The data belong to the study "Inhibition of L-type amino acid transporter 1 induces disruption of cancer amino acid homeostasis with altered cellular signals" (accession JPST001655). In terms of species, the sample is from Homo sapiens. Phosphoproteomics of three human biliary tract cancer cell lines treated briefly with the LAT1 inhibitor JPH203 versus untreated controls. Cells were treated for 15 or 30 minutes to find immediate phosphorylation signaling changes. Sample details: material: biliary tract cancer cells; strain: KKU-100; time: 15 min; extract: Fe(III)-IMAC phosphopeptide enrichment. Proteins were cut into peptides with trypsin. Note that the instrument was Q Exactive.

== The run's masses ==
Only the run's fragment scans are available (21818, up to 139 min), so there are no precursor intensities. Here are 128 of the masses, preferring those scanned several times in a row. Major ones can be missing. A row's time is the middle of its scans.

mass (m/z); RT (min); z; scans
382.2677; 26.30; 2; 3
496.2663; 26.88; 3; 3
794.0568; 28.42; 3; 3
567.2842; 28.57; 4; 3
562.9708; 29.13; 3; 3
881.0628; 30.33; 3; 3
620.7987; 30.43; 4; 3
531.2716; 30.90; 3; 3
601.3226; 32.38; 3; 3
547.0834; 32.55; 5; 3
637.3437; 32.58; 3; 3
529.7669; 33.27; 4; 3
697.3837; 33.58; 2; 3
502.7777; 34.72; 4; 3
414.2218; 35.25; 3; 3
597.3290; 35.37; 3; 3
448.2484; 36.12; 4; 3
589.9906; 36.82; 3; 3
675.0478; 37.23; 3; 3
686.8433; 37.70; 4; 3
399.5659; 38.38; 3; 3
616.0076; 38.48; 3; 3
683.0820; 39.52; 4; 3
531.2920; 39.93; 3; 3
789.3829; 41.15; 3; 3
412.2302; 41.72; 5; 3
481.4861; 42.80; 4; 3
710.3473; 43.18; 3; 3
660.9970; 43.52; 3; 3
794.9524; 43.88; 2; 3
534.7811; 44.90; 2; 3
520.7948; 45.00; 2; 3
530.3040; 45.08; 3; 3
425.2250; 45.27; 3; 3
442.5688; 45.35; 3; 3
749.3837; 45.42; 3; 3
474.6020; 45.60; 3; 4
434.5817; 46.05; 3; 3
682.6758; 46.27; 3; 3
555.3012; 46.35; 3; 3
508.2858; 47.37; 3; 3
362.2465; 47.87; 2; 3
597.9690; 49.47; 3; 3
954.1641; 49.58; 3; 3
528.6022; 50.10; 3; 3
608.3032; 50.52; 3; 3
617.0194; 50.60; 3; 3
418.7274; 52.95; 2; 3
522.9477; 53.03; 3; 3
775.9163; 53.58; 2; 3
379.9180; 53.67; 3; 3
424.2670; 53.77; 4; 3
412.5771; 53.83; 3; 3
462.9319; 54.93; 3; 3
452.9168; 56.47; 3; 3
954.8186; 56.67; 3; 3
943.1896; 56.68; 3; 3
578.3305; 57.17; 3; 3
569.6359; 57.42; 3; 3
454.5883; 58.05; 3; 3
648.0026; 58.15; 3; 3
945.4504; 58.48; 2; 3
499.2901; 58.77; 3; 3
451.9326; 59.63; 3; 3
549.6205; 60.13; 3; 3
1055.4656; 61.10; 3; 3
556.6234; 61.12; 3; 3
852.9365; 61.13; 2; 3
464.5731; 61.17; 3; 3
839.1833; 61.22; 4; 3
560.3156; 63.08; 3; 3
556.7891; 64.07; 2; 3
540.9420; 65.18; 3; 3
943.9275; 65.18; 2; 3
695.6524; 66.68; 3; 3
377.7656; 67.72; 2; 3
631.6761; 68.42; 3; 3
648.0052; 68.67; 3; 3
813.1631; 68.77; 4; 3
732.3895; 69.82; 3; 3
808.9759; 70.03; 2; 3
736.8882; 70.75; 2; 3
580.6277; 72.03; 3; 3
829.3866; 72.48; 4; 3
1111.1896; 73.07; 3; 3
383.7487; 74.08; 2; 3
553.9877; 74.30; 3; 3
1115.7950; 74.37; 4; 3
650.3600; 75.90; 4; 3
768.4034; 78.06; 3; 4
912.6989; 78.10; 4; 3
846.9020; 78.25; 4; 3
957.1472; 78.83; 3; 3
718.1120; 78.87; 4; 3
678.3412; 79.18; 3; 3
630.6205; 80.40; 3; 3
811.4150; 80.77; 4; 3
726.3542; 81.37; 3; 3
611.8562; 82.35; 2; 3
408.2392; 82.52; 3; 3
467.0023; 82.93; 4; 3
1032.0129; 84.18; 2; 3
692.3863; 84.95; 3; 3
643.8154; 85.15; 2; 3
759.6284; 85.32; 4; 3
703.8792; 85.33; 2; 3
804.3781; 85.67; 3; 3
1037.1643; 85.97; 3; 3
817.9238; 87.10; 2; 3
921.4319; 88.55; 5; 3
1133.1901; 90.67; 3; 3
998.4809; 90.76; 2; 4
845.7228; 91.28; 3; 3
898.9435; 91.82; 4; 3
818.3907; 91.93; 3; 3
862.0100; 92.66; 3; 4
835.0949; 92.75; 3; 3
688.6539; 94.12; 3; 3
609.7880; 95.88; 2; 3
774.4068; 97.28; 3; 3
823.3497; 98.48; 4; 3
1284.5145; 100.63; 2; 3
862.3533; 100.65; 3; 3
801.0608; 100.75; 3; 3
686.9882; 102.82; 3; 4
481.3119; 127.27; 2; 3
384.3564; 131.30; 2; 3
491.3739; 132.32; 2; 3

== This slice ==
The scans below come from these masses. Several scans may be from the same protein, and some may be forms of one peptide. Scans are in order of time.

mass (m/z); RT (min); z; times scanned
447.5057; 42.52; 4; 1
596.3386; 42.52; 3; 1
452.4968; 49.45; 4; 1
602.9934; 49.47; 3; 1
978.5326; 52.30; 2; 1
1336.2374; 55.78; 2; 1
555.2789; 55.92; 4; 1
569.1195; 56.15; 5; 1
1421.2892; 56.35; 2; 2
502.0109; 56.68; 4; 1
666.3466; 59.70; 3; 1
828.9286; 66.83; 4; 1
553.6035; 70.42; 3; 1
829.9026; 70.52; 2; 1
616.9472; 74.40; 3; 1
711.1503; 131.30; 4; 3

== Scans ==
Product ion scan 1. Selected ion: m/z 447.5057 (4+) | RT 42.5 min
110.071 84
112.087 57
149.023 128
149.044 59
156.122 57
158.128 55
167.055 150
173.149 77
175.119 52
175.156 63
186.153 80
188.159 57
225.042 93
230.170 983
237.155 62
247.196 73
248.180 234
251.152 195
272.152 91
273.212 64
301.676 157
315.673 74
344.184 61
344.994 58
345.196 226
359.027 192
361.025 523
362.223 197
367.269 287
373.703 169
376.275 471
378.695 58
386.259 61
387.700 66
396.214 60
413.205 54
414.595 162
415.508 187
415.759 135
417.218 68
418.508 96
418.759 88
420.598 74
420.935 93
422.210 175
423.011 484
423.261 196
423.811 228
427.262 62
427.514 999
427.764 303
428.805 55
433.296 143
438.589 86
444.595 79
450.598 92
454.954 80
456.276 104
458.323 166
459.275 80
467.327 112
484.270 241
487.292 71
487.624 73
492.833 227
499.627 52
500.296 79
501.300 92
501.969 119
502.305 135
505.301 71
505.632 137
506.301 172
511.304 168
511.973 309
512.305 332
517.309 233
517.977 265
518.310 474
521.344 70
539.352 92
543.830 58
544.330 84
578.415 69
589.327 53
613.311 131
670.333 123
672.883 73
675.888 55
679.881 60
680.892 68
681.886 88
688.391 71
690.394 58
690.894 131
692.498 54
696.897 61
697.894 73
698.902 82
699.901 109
Assigned peaks: 376.275 (y1 +K(+229.16)); 367.269 (y2++ +K(+229.16)); 423.811 (y3++ +L); 345.196 (b1 +(+229.16)-D); 501.300 (b2 +R); 251.152 (b2++); 315.673 (b3++ +E); 344.184 (b4++ +G); 387.700 (b5++ +S); 458.323 (y4-H3PO4++); 484.270 (b2-NH3); 613.311 (b3-NH3); 670.333 (b4-NH3); 378.695 (b5-H2O++); 422.210 (b6-H3PO4++); 423.011 (precursor-H3PO4++++); 112.087 (imm(R-NH3)); 230.170 (intact tag); 423.261 (precursor-H3PO4++++ isotope)
First choice: (+229.16)-DREGSS(+79.97)LK(+229.16)K(+229.16) - 55%; (+229.16)-DREGS(+79.97)SLK(+229.16)K(+229.16) - 45%
From: Elongin-A (ELOA, Q14241)

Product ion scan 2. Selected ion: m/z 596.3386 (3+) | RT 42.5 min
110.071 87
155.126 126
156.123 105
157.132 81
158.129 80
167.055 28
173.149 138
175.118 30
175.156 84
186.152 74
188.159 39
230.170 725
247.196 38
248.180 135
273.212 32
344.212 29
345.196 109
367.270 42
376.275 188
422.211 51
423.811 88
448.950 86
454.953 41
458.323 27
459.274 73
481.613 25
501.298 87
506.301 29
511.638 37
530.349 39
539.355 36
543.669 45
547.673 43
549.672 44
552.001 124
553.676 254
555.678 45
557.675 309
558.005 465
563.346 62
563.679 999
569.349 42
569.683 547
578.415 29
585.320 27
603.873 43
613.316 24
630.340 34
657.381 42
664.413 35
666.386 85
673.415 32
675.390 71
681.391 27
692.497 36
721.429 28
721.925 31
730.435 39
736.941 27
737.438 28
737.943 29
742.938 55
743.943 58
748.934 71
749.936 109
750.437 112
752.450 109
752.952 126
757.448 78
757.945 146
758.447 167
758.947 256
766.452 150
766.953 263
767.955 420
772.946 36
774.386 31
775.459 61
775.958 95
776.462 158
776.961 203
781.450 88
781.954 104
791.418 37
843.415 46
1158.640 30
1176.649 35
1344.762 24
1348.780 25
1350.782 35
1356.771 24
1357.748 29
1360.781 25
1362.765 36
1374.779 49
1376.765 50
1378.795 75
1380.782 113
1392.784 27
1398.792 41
Assigned peaks: 376.275 (y1 +K(+229.16)); 367.270 (y2++ +K(+229.16)); 423.811 (y3++ +L); 345.196 (b1 +(+229.16)-D); 501.298 (b2 +R); 630.340 (b3 +E); 774.386 (b5 +GS); 458.323 (y4-H3PO4++); 530.349 (y6-H3PO4++); 613.316 (b3-NH3); 843.415 (b6-H3PO4); 422.211 (b6-H3PO4++); 657.381 (b8-H3PO4++); 563.679 (precursor-H3PO4+++); 230.170 (intact tag)
First choice: (+229.16)-DREGSS(+79.97)LK(+229.16)K(+229.16) - 98%
From: Elongin-A (ELOA, Q14241)

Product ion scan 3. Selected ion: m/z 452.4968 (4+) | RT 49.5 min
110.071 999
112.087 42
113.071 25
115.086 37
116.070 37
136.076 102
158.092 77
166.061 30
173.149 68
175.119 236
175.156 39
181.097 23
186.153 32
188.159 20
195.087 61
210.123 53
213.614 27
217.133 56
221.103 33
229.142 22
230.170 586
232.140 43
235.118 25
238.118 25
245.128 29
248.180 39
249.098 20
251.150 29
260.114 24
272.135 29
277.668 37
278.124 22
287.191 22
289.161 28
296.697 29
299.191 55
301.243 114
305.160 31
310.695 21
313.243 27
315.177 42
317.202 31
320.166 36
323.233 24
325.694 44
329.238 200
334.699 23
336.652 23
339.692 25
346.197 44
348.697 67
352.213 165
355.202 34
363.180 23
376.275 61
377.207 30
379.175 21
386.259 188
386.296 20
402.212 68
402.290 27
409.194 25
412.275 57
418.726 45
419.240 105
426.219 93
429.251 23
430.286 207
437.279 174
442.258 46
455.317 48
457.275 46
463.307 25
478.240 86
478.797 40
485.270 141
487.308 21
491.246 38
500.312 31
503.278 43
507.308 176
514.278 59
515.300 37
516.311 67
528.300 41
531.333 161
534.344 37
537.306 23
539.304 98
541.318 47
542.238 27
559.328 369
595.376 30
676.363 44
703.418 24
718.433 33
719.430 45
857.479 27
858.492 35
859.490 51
Assigned peaks: 175.119 (y1 +R); 419.240 (y3 +PF); 210.123 (y3++); 437.279 (y5++ +PK(+229.16)); 329.238 (b1 +(+229.16)-V); 430.286 (b2 +T); 559.328 (b3 +E); 348.697 (b4++ +H); 377.207 (b5++ +G); 158.092 (y1-NH3); 305.160 (y2-NH3); 402.212 (y3-NH3); 478.797 (y6-H3PO4++); 507.308 (y7-H3PO4++); 412.275 (b2-H2O); 541.318 (b3-H2O); 339.692 (b4-H2O++); 418.726 (b6-H3PO4++); 301.243 (a1); 402.290 (a2); 531.333 (a3); 195.087 (internal HG); 217.133 (internal PF-CO); 245.128 (internal PF); 455.317 (internal PK(+229.16)); 110.071 (imm(H)); 112.087 (imm(R-NH3)); 230.170 (intact tag)
First choice: (+229.16)-VTEHGT(+79.97)PK(+229.16)PFR - 99%
From: Isoform 2 of Rho guanine nucleotide exchange factor 12 (ARHGEF12, Q9NZN5-2) (or a close relative)

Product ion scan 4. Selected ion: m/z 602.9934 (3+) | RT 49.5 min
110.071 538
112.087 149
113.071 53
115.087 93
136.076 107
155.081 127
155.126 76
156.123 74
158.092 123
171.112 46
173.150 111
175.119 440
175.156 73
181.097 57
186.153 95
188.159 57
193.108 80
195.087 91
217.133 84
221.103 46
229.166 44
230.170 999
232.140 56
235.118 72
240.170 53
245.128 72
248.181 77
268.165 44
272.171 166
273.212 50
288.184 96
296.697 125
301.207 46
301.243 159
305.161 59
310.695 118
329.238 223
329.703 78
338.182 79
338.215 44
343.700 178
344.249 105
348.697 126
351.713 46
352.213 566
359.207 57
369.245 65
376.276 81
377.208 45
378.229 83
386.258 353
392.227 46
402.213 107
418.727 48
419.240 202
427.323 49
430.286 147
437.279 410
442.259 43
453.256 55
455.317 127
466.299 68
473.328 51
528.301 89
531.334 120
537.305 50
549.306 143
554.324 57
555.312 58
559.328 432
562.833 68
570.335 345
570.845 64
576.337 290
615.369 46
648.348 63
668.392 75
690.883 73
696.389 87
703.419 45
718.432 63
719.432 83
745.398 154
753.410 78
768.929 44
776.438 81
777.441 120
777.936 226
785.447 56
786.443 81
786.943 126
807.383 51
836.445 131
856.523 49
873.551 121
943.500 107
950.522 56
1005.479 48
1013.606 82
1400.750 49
The same neutral mass as scan 3, in a different charge state and at about the same time. The peaks in common include scan 3's b1, b2, b3, b4++, b5++, y1, y3 and y5++.
Assigned peaks: 175.119 (y1 +R); 419.240 (y3 +PF); 873.551 (y5 +PK(+229.16)); 437.279 (y5++); 329.238 (b1 +(+229.16)-V); 430.286 (b2 +T); 559.328 (b3 +E); 696.389 (b4 +H); 348.697 (b4++); 753.410 (b5 +G); 377.208 (b5++); 158.092 (y1-NH3); 305.161 (y2-NH3); 402.213 (y3-NH3); 856.523 (y5-NH3); 1013.606 (y7-H3PO4); 690.883 (y10-H3PO4++); 836.445 (b6-H3PO4); 418.727 (b6-H3PO4++); 301.243 (a1); 531.334 (a3); 668.392 (a4); 570.335 (precursor-H3PO4+++); 110.071 (imm(H)); 112.087 (imm(R-NH3)); 230.170 (intact tag)
First choice: (+229.16)-VTEHGT(+79.97)PK(+229.16)PFR - 99%
From: Isoform 2 of Rho guanine nucleotide exchange factor 12 (ARHGEF12, Q9NZN5-2) (or a close relative)

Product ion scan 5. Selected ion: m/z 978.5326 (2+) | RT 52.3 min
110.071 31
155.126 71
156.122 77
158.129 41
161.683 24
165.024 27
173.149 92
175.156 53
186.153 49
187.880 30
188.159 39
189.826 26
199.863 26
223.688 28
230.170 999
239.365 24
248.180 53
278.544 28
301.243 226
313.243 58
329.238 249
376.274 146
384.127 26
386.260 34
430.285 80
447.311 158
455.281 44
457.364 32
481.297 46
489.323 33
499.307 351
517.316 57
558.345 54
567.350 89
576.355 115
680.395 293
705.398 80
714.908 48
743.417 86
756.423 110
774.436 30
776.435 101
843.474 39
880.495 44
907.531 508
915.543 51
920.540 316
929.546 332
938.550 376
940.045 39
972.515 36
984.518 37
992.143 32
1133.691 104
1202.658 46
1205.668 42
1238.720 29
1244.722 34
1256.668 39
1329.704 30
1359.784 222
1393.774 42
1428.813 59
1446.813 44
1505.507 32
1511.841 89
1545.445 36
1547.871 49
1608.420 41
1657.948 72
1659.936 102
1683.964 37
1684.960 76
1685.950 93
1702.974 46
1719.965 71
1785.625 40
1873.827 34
Assigned peaks: 376.274 (y1 +K(+229.16)); 447.311 (y2 +A); 576.355 (y3 +E); 705.398 (y4 +E); 776.435 (y5 +A); 1133.691 (y6 +K(+229.16)); 567.350 (y6++); 1359.784 (y8 +PE); 680.395 (y8++); 329.238 (b1 +(+229.16)-V); 430.285 (b2 +T); 558.345 (y3-H2O); 1244.722 (y7-H2O); 1428.813 (y9-H3PO4); 714.908 (y9-H3PO4++); 499.307 (b3-H3PO4); 301.243 (a1); 929.546 (precursor-H3PO4++); 230.170 (intact tag)
First choice: (+229.16)-VTS(+79.97)PEK(+229.16)AEEAK(+229.16) - 99%
From: cAMP-regulated phosphoprotein 19 (ARPP19, P56211)

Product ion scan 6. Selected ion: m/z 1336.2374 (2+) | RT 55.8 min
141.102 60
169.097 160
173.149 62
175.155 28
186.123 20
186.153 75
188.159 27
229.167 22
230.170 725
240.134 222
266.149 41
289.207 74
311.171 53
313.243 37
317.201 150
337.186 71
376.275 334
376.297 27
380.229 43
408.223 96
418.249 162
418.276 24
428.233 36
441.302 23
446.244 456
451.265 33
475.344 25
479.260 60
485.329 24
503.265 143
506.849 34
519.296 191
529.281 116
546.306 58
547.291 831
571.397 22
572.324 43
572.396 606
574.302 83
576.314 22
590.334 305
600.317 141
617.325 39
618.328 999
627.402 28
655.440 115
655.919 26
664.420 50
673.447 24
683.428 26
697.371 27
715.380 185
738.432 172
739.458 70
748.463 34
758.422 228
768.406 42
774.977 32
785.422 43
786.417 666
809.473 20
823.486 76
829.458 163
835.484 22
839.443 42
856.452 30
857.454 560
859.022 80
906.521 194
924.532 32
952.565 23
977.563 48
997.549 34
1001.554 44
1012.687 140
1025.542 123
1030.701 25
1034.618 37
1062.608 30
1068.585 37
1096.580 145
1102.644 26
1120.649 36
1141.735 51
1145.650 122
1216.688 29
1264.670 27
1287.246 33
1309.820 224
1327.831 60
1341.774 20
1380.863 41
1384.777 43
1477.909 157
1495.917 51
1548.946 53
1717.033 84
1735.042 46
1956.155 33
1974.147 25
Assigned peaks: 376.275 (y1 +K(+229.16)); 475.344 (y2 +V); 572.396 (y3 +P); 317.201 (b1 +(+229.16)-S); 446.244 (b2 +E); 547.291 (b3 +T); 618.328 (b4 +A); 715.380 (b5 +P); 786.417 (b6 +A); 857.454 (b7 +A); 1025.542 (b9 +PA); 1096.580 (b10 +A); 1264.670 (b12 +PA); 1012.687 (y5-H3PO4); 1141.735 (y6-H3PO4); 1309.820 (y8-H3PO4); 1380.863 (y9-H3PO4); 1477.909 (y10-H3PO4); 739.458 (y10-H3PO4++); 1548.946 (y11-H3PO4); 774.977 (y11-H3PO4++); 1717.033 (y13-H3PO4); 859.022 (y13-H3PO4++); 1956.155 (y16-H3PO4); 428.233 (b2-H2O); 529.281 (b3-H2O); 600.317 (b4-H2O); 697.371 (b5-H2O); 768.406 (b6-H2O); 839.443 (b7-H2O); 1001.554 (b17-H3PO4++); 289.207 (a1); 418.249 (a2); 519.296 (a3); 590.334 (a4); 758.422 (a6); 829.458 (a7); 997.549 (a9); 1068.585 (a10); 1287.246 (precursor-H3PO4++); 141.102 (internal AP-CO); 169.097 (internal AP); 240.134 (internal APA); 266.149 (internal PAP); 311.171 (internal APAA); 337.186 (internal PAAP); 408.223 (internal PAAPA); 479.260 (internal PAAPAA); 823.486 (internal PAPAEK(+229.16)); 230.170 (intact tag)
First choice: (+229.16)-SETAPAAPAAPAPAEK(+229.16)T(+79.97)PVK(+229.16) - 99%
From: Histone H1.4 (H1-4, P10412)

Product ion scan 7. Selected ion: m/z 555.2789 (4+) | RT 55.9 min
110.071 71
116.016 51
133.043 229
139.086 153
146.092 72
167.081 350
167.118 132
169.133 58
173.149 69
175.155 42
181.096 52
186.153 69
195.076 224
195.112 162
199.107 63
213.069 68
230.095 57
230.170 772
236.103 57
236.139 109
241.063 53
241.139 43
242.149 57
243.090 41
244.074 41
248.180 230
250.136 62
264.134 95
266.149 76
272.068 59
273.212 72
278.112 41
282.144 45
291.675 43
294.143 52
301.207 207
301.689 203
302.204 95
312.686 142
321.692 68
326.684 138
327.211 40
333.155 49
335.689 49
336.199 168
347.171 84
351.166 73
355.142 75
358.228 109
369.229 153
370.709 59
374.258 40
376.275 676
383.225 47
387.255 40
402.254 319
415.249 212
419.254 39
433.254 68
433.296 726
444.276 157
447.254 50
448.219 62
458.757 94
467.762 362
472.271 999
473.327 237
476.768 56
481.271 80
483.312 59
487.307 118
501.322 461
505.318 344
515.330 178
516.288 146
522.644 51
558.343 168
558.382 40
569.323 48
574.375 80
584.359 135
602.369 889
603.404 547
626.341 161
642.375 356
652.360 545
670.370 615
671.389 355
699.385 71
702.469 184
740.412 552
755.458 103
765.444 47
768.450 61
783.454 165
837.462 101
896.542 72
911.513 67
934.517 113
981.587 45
Assigned peaks: 376.275 (y1 +K(+229.16)); 505.318 (y2 +E); 602.369 (y3 +P); 301.689 (y3++); 301.207 (b1 +(+229.16)-A); 358.228 (b2 +G); 415.249 (b3 +G); 472.271 (b4 +G); 569.323 (b5 +P); 670.370 (b6 +T); 783.454 (b7 +L); 911.513 (b8 +Q); 487.307 (y2-H2O); 584.359 (y3-H2O); 671.389 (y4-H3PO4); 336.199 (y4-H3PO4++); 476.768 (y7-H3PO4++); 652.360 (b6-H2O); 765.444 (b7-H2O); 273.212 (a1); 387.255 (a3); 444.276 (a4); 642.375 (a6); 755.458 (a7); 264.134 (internal PPS-H2O); 282.144 (internal PPS); 355.142 (internal C(+57.02)PP); 133.043 (imm(C(cam))); 230.170 (intact tag)
First choice: (+229.16)-AGGGPTLQC(+57.02)PPPSS(+79.97)PEK(+229.16) - 98%
From: Membrane-bound acylglycerophosphatidylinositol O-acyltransferase MBOAT7 (MBOAT7, Q96N66)

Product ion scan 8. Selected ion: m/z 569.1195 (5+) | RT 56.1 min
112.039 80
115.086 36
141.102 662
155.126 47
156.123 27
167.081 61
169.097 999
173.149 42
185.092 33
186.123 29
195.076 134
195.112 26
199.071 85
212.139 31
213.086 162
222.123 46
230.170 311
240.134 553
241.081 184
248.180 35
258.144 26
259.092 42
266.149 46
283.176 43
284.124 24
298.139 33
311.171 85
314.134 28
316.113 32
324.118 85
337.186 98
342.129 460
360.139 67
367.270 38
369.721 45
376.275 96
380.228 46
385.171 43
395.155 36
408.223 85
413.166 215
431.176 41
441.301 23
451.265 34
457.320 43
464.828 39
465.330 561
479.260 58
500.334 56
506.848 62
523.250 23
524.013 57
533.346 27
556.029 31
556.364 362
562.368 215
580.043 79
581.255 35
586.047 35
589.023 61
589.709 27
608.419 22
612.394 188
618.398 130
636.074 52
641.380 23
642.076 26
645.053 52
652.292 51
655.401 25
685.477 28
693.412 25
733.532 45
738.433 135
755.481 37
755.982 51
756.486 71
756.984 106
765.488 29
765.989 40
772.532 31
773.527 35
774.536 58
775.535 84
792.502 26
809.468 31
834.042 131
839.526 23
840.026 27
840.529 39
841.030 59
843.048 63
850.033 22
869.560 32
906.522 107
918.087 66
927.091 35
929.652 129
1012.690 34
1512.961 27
Assigned peaks: 376.275 (y1 +K(+229.16)); 733.532 (y2 +K(+229.16)); 367.270 (y2++); 929.652 (y4 +PV); 465.330 (y4++); 589.023 (y9+++); 645.053 (y11+++ +PA); 259.092 (b2 +(+42.01)-SE); 360.139 (b3 +T); 431.176 (b4 +A); 1012.690 (y5-H3PO4); 506.848 (y5-H3PO4++); 685.477 (y6-H3PO4++); 834.042 (y9-H3PO4++); 869.560 (y10-H3PO4++); 918.087 (y11-H3PO4++); 241.081 (b2-H2O); 342.129 (b3-H2O); 413.166 (b4-H2O); 581.255 (b6-H2O); 652.292 (b7-H2O); 240.134 (internal APA); 266.149 (internal PAP); 298.139 (internal PAE); 311.171 (internal APAA); 337.186 (internal PAAP); 408.223 (internal PAAPA); 479.260 (internal PAAPAA); 230.170 (intact tag)
First choice: (+42.01)-SETAPAAPAAPAPAEK(+229.16)T(+79.97)PVK(+229.16)K(+229.16) - 99%
From: Histone H1.4 (H1-4, P10412)

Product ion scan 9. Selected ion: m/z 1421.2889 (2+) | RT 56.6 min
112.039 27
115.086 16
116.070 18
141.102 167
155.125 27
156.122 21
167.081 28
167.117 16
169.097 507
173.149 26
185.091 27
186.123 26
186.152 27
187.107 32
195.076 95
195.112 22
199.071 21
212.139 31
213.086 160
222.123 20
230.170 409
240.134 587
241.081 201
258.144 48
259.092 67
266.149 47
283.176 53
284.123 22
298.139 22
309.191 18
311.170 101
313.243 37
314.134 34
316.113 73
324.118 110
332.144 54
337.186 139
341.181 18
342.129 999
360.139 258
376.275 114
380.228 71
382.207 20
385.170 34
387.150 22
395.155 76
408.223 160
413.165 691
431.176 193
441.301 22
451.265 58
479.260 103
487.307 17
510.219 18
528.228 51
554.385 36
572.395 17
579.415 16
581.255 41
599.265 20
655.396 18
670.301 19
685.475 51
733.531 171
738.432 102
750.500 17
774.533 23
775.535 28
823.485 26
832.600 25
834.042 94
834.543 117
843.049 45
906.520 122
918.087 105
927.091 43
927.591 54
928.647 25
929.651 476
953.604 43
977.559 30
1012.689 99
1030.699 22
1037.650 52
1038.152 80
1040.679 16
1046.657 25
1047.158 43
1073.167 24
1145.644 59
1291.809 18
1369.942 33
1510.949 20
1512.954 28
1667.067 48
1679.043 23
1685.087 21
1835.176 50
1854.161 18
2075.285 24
Same neutral mass as scan 8, at another charge and at about the same time. The peaks in common include that scan's b2, b3, b4, y1, y2 and y4.
Assigned peaks: 376.275 (y1 +K(+229.16)); 733.531 (y2 +K(+229.16)); 832.600 (y3 +V); 929.651 (y4 +P); 259.092 (b2 +(+42.01)-SE); 360.139 (b3 +T); 431.176 (b4 +A); 528.228 (b5 +P); 599.265 (b6 +A); 670.301 (b7 +A); 1012.689 (y5-H3PO4); 1369.942 (y6-H3PO4); 1667.067 (y9-H3PO4); 1835.176 (y11-H3PO4); 918.087 (y11-H3PO4++); 953.604 (y12-H3PO4++); 1037.650 (y14-H3PO4++); 1073.167 (y15-H3PO4++); 241.081 (b2-H2O); 342.129 (b3-H2O); 413.165 (b4-H2O); 510.219 (b5-H2O); 581.255 (b6-H2O); 332.144 (a3); 141.102 (internal AP-CO); 169.097 (internal AP); 240.134 (internal APA); 266.149 (internal PAP); 298.139 (internal PAE); 311.170 (internal APAA); 337.186 (internal PAAP); 341.181 (internal TAPA); 408.223 (internal PAAPA); 479.260 (internal PAAPAA); 487.307 (internal EK(+229.16)); 554.385 (internal PVK(+229.16)); 655.396 (internal PAEK(+229.16)); 823.485 (internal PAPAEK(+229.16)); 230.170 (intact tag); 1038.152 (y14-H3PO4++ isotope)
First choice: (+42.01)-SETAPAAPAAPAPAEK(+229.16)T(+79.97)PVK(+229.16)K(+229.16) - 99%
From: Histone H1.4 (H1-4, P10412)

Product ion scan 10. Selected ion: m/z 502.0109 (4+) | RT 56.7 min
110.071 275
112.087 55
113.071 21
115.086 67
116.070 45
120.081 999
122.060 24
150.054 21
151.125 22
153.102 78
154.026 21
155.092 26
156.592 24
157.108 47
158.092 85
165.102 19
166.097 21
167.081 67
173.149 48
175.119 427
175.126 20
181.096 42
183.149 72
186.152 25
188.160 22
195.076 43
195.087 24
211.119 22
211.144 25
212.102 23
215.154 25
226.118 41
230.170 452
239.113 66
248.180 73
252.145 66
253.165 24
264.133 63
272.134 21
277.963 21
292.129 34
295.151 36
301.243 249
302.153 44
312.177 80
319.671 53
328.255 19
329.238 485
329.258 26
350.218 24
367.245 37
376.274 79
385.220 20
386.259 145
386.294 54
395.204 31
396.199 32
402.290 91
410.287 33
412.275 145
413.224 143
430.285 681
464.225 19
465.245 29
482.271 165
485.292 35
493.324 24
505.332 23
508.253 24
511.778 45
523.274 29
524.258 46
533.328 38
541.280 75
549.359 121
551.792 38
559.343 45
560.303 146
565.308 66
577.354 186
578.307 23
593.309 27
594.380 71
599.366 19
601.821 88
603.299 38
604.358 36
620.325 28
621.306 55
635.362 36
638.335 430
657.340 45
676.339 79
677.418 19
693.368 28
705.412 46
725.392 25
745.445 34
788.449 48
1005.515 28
Assigned peaks: 175.119 (y1 +R); 312.177 (y2 +H); 156.592 (y2++); 413.224 (y3 +T); 541.280 (y4 +Q); 181.096 (y4+++); 638.335 (y5 +P); 319.671 (y5++); 511.778 (y8++ +LRD); 560.303 (y9++ +P); 329.238 (b1 +(+229.16)-V); 430.285 (b2 +T); 577.354 (b3 +F); 705.412 (b4 +Q); 157.108 (y1-H2O); 158.092 (y1-NH3); 295.151 (y2-NH3); 396.199 (y3-NH3); 523.274 (y4-H2O); 524.258 (y4-NH3); 620.325 (y5-H2O); 621.306 (y5-NH3); 1005.515 (y8-NH3); 551.792 (y9-NH3++); 601.821 (y10-H3PO4++); 412.275 (b2-H2O); 559.343 (b3-H2O); 788.449 (b5-H3PO4); 635.362 (b9-H3PO4++); 301.243 (a1); 402.290 (a2); 549.359 (a3); 677.418 (a4); 183.149 (internal PL-CO); 211.119 (internal TH-CO); 211.144 (internal PL); 226.118 (internal PQ); 239.113 (internal TH); 272.134 (internal RD); 367.245 (internal PLR); 385.220 (internal LRD); 464.225 (internal PQTH); 482.271 (internal PLRD); 110.071 (imm(H)); 112.087 (imm(R-NH3)); 120.081 (imm(F)); 230.170 (intact tag)
First choice: (+229.16)-VTFQT(+79.97)PLRDPQTHR - 99%
From: Transforming acidic coiled-coil-containing protein 3 (TACC3, Q9Y6A5)

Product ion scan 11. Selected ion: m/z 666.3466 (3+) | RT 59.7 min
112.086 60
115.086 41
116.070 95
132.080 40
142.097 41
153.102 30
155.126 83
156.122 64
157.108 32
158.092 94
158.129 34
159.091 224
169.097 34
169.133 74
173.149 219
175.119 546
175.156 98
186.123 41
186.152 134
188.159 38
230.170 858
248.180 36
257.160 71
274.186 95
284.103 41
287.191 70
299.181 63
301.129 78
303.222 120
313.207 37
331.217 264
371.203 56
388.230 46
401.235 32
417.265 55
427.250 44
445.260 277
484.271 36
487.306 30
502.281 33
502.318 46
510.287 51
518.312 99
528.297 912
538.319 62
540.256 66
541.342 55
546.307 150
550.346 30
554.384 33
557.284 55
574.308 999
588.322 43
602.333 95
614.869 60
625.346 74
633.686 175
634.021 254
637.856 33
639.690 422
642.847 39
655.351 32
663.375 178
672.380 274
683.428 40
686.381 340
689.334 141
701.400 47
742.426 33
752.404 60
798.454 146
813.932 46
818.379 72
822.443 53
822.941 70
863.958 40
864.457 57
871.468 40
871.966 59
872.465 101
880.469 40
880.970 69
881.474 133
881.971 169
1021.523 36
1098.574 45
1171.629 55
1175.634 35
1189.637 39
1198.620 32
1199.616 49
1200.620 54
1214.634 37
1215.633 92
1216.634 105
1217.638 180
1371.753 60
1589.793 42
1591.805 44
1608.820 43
Assigned peaks: 175.119 (y1 +R); 274.186 (y2 +V); 388.230 (y3 +N); 574.308 (y4 +W); 689.334 (y5 +D); 818.379 (y6 +E); 1175.634 (y7 +K(+229.16)); 588.322 (y7++); 637.856 (y8++ +V); 1371.753 (y9 +P); 686.381 (y9++); 331.217 (b1 +(+229.16)-T); 445.260 (b2 +N); 157.108 (y1-H2O); 158.092 (y1-NH3); 257.160 (y2-NH3); 371.203 (y3-NH3); 557.284 (y4-NH3); 427.250 (b2-H2O); 528.297 (b3-H3PO4); 625.346 (b4-H3PO4); 541.342 (b6-H3PO4++); 663.375 (b8-H3PO4++); 303.222 (a1); 417.265 (a2); 633.686 (precursor-H3PO4+++); 301.129 (internal WN); 487.306 (internal K(+229.16)E); 554.384 (internal PVK(+229.16)); 602.333 (internal K(+229.16)ED); 683.428 (internal PVK(+229.16)E); 701.400 (internal VK(+229.16)ED); 798.454 (internal PVK(+229.16)ED); 112.086 (imm(R-NH3)); 159.091 (imm(W)); 230.170 (intact tag); 634.021 (precursor-H3PO4+++ isotope)
First choice: (+229.16)-TNT(+79.97)PVK(+229.16)EDWNVR - 99%
From: General transcription factor II-I (GTF2I, P78347)

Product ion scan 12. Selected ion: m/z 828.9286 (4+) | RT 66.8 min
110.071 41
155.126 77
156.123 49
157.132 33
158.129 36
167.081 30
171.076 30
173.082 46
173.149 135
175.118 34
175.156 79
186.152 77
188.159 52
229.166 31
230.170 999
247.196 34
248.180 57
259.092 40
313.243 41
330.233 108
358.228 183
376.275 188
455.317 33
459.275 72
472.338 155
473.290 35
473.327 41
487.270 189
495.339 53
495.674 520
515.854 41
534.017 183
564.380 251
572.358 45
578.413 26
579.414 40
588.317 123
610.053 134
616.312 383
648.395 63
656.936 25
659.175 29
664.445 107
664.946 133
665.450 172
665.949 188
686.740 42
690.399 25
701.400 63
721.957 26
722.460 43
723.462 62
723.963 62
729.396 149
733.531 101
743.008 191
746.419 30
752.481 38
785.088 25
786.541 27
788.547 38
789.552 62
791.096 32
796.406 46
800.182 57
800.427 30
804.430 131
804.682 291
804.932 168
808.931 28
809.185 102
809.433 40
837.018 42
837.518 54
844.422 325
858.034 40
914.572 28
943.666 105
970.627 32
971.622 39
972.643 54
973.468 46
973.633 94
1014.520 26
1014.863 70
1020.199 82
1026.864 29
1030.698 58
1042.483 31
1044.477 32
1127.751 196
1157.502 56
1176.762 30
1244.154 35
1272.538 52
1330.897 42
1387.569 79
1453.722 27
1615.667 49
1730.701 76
Assigned peaks: 376.275 (y1 +K(+229.16)); 733.531 (y2 +K(+229.16)); 943.666 (y4 +PI); 472.338 (y4++); 1030.698 (y5 +S); 515.854 (y5++); 1127.751 (y6 +P); 564.380 (y6++); 743.008 (y7++ +K(+229.16)); 495.674 (y7+++); 534.017 (y8+++ +D); 858.034 (y9++ +D); 572.358 (y9+++); 914.572 (y10++ +L); 610.053 (y10+++); 648.395 (y11+++ +D); 686.740 (y12+++ +D); 358.228 (b1 +(+229.16)-Q); 487.270 (b2 +E); 616.312 (b3 +E); 729.396 (b4 +I); 844.422 (b5 +D); 973.468 (b6 +E); 1042.483 (b7-H3PO4); 1157.502 (b8-H3PO4); 1272.538 (b9-H3PO4); 1387.569 (b10-H3PO4); 1615.667 (b12-H3PO4); 1730.701 (b13-H3PO4); 1044.477 (b14-H3PO4++); 330.233 (a1); 459.275 (a2); 588.317 (a3); 701.400 (a4); 804.430 (precursor-H3PO4++++); 259.092 (internal EE); 455.317 (internal K(+229.16)P); 473.290 (internal DK(+229.16)); 752.481 (internal PSPIK(+229.16)); 230.170 (intact tag); 804.682 (precursor-H3PO4++++ isotope); 804.932 (precursor-H3PO4++++ 2nd isotope)
First choice: (+229.16)-QEEIDES(+79.97)DDDLDDK(+229.16)PSPIK(+229.16)K(+229.16) - 99%
From: Arf-GAP with SH3 domain, ANK repeat and PH domain-containing protein 1 (ASAP1, Q9ULH1)

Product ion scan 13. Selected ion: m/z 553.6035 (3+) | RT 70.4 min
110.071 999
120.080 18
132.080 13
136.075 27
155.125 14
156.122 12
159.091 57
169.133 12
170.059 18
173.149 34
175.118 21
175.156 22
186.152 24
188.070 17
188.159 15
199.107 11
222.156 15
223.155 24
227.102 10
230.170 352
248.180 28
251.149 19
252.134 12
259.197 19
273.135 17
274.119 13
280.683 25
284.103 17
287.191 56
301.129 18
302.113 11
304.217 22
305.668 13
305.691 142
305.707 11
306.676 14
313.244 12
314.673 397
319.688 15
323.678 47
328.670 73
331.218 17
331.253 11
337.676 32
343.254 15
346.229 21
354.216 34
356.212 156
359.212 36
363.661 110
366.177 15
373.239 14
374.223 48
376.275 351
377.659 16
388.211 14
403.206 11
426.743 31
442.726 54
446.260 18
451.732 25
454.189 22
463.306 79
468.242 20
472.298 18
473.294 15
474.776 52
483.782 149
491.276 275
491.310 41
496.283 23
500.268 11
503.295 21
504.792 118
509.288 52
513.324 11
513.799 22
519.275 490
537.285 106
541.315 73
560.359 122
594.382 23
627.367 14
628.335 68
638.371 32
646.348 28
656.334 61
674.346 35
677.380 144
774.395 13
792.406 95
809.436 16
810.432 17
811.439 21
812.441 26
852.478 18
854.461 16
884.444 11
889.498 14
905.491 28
Assigned peaks: 376.275 (y1 +K(+229.16)); 677.380 (y3 +WD); 792.406 (y4 +D); 905.491 (y5 +L); 287.191 (b1 +(+229.16)-G); 454.189 (b2 +S(+79.97)); 377.659 (b4++ +YH); 473.294 (y2-H2O); 774.395 (y4-H2O); 356.212 (b2-H3PO4); 519.275 (b3-H3PO4); 656.334 (b4-H3PO4); 328.670 (b4-H3PO4++); 884.444 (b6-H3PO4); 442.726 (b6-H3PO4++); 259.197 (a1); 223.155 (internal HL-CO); 251.149 (internal HL); 273.135 (internal YH-CO); 274.119 (internal DW-CO); 301.129 (internal YH); 302.113 (internal DW); 366.177 (internal HLD); 110.071 (imm(H)); 136.075 (imm(Y)); 159.091 (imm(W)); 230.170 (intact tag)
First choice: (+229.16)-GS(+79.97)YHLDWDK(+229.16) - 99%
From: Transforming acidic coiled-coil-containing protein 3 (TACC3, Q9Y6A5)

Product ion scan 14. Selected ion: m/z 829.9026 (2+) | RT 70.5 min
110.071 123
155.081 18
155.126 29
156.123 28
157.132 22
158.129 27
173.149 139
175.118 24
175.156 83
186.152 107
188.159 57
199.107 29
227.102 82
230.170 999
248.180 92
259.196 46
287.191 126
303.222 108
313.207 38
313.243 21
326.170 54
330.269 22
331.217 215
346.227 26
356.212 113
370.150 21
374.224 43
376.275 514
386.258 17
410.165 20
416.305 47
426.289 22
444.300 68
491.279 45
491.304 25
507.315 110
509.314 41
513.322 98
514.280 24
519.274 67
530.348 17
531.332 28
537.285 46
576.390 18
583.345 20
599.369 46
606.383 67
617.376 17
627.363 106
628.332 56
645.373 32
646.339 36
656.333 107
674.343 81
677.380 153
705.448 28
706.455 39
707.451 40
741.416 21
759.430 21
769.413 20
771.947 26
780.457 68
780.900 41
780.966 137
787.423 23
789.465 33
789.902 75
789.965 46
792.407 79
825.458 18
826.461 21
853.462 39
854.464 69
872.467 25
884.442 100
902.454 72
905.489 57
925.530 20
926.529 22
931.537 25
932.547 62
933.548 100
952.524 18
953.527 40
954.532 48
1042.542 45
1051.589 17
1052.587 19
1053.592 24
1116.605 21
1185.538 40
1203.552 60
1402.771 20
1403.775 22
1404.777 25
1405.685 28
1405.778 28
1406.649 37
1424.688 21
Same neutral mass as scan 13, in a different charge state and at about the same time. Shared peaks include that scan's b1, y1, y3, y4 and y5.
Assigned peaks: 376.275 (y1 +K(+229.16)); 491.304 (y2 +D); 677.380 (y3 +W); 792.407 (y4 +D); 905.489 (y5 +L); 1042.542 (y6 +H); 287.191 (b1 +(+229.16)-G); 356.212 (b2-H3PO4); 519.274 (b3-H3PO4); 656.333 (b4-H3PO4); 769.413 (b5-H3PO4); 884.442 (b6-H3PO4); 1185.538 (b8-H3PO4); 259.196 (a1); 110.071 (imm(H)); 230.170 (intact tag)
First choice: (+229.16)-GS(+79.97)YHLDWDK(+229.16) - 99%
From: Transforming acidic coiled-coil-containing protein 3 (TACC3, Q9Y6A5)

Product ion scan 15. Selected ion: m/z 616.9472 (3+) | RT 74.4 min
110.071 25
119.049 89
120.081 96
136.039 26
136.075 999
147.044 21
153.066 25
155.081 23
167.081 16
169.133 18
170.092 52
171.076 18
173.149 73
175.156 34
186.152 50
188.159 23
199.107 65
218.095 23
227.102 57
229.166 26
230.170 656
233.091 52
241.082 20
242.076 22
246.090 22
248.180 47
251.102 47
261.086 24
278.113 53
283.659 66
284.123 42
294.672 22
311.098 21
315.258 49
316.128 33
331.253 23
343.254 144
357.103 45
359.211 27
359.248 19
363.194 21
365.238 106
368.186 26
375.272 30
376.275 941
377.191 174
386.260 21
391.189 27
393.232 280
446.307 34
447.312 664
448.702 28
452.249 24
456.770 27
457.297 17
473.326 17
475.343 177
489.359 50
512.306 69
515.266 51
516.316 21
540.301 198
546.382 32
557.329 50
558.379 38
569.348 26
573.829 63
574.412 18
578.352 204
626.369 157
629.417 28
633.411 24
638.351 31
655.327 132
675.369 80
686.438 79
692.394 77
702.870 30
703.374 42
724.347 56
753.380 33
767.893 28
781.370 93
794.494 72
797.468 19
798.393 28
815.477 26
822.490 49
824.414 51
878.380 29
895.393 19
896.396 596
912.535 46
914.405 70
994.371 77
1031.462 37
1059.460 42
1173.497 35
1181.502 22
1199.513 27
Assigned peaks: 376.275 (y1 +K(+229.16)); 447.312 (y2 +A); 578.352 (y3 +M); 692.394 (y4 +N); 393.232 (b1 +(+229.16)-Y); 540.301 (b2 +F); 655.327 (b3 +D); 994.371 (b6 +S(+79.97)GD); 359.248 (y1-NH3); 675.369 (y4-NH3); 724.347 (b4-H3PO4); 781.370 (b5-H3PO4); 896.396 (b6-H3PO4); 1059.460 (b7-H3PO4); 1173.497 (b8-H3PO4); 365.238 (a1); 512.306 (a2); 218.095 (internal NM-CO); 246.090 (internal NM); 278.113 (internal YN); 120.081 (imm(F)); 136.075 (imm(Y)); 230.170 (intact tag)
First choice: (+229.16)-YFDS(+79.97)GDYNMAK(+229.16) - 99%
From: cAMP-regulated phosphoprotein 19 (ARPP19, P56211) (or a close relative)

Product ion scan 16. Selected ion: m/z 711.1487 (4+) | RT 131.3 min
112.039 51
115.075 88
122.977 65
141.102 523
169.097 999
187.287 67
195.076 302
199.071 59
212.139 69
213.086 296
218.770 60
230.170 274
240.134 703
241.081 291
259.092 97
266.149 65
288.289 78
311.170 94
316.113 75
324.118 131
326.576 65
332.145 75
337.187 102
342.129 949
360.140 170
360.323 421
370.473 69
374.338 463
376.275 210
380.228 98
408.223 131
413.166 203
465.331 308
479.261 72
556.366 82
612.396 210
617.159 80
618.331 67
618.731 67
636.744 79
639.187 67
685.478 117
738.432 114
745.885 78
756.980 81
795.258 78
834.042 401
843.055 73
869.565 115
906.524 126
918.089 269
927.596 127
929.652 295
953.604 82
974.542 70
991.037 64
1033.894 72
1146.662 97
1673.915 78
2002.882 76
The same neutral mass as scan 9, at another charge, but 75 min later. Recurring here: that scan's b2, b3, y1 and y4.
Assigned peaks: 376.275 (y1 +K(+229.16)); 929.652 (y4 +PVK(+229.16)); 465.331 (y4++); 259.092 (b2 +(+42.01)-SE); 360.140 (b3 +T); 685.478 (y6-H3PO4++); 834.042 (y9-H3PO4++); 869.565 (y10-H3PO4++); 918.089 (y11-H3PO4++); 953.604 (y12-H3PO4++); 241.081 (b2-H2O); 342.129 (b3-H2O); 413.166 (b4-H2O); 332.145 (a3); 240.134 (internal APA); 266.149 (internal PAP); 311.170 (internal APAA); 337.187 (internal PAAP); 408.223 (internal PAAPA); 479.261 (internal PAAPAA); 230.170 (intact tag)
First choice: (+42.01)-SETAPAAPAAPAPAEK(+229.16)T(+79.97)PVK(+229.16)K(+229.16) - 90%
From: Histone H1.4 (H1-4, P10412)

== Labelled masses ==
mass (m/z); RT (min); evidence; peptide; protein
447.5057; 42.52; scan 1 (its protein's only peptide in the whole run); (+229.16)-DREGSS(+79.97)LK(+229.16)K(+229.16) (site uncertain); ELOA (rests on one peptide)
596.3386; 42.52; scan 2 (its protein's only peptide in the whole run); (+229.16)-DREGSS(+79.97)LK(+229.16)K(+229.16); ELOA (rests on one peptide)
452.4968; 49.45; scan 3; (+229.16)-VTEHGT(+79.97)PK(+229.16)PFR; ARHGEF12 (or a close relative)
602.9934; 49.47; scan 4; (+229.16)-VTEHGT(+79.97)PK(+229.16)PFR; ARHGEF12 (or a close relative)
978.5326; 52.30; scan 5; (+229.16)-VTS(+79.97)PEK(+229.16)AEEAK(+229.16); ARPP19
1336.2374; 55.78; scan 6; (+229.16)-SETAPAAPAAPAPAEK(+229.16)T(+79.97)PVK(+229.16); H1-4
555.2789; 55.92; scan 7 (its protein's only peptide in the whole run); (+229.16)-AGGGPTLQC(+57.02)PPPSS(+79.97)PEK(+229.16); MBOAT7 (rests on one peptide)
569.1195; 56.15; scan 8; (+42.01)-SETAPAAPAAPAPAEK(+229.16)T(+79.97)PVK(+229.16)K(+229.16); H1-4
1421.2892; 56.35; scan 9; (+42.01)-SETAPAAPAAPAPAEK(+229.16)T(+79.97)PVK(+229.16)K(+229.16); H1-4
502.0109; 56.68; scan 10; (+229.16)-VTFQT(+79.97)PLRDPQTHR; TACC3
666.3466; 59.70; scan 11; (+229.16)-TNT(+79.97)PVK(+229.16)EDWNVR; GTF2I
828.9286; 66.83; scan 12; (+229.16)-QEEIDES(+79.97)DDDLDDK(+229.16)PSPIK(+229.16)K(+229.16); ASAP1
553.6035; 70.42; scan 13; (+229.16)-GS(+79.97)YHLDWDK(+229.16); TACC3
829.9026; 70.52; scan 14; (+229.16)-GS(+79.97)YHLDWDK(+229.16); TACC3
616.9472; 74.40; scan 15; (+229.16)-YFDS(+79.97)GDYNMAK(+229.16); ARPP19 (or a close relative)
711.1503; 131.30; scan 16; (+42.01)-SETAPAAPAAPAPAEK(+229.16)T(+79.97)PVK(+229.16)K(+229.16); H1-4

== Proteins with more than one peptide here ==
- Scans 5 and 15: 2 peptides of cAMP-regulated phosphoprotein 19 (ARPP19, P56211). These scans cover residues 21-31 and 59-69 of its 112 residues. 1 of the peptides could also come from a close relative.
- Scans 6, 8, 9 and 16: 2 peptides of Histone H1.4 (H1-4, P10412). These scans cover residues 2-22 of its 219 residues.
- Scans 10, 13 and 14: 2 peptides of Transforming acidic coiled-coil-containing protein 3 (TACC3, Q9Y6A5). These scans cover residues 55-68 and 401-409 of its 838 residues.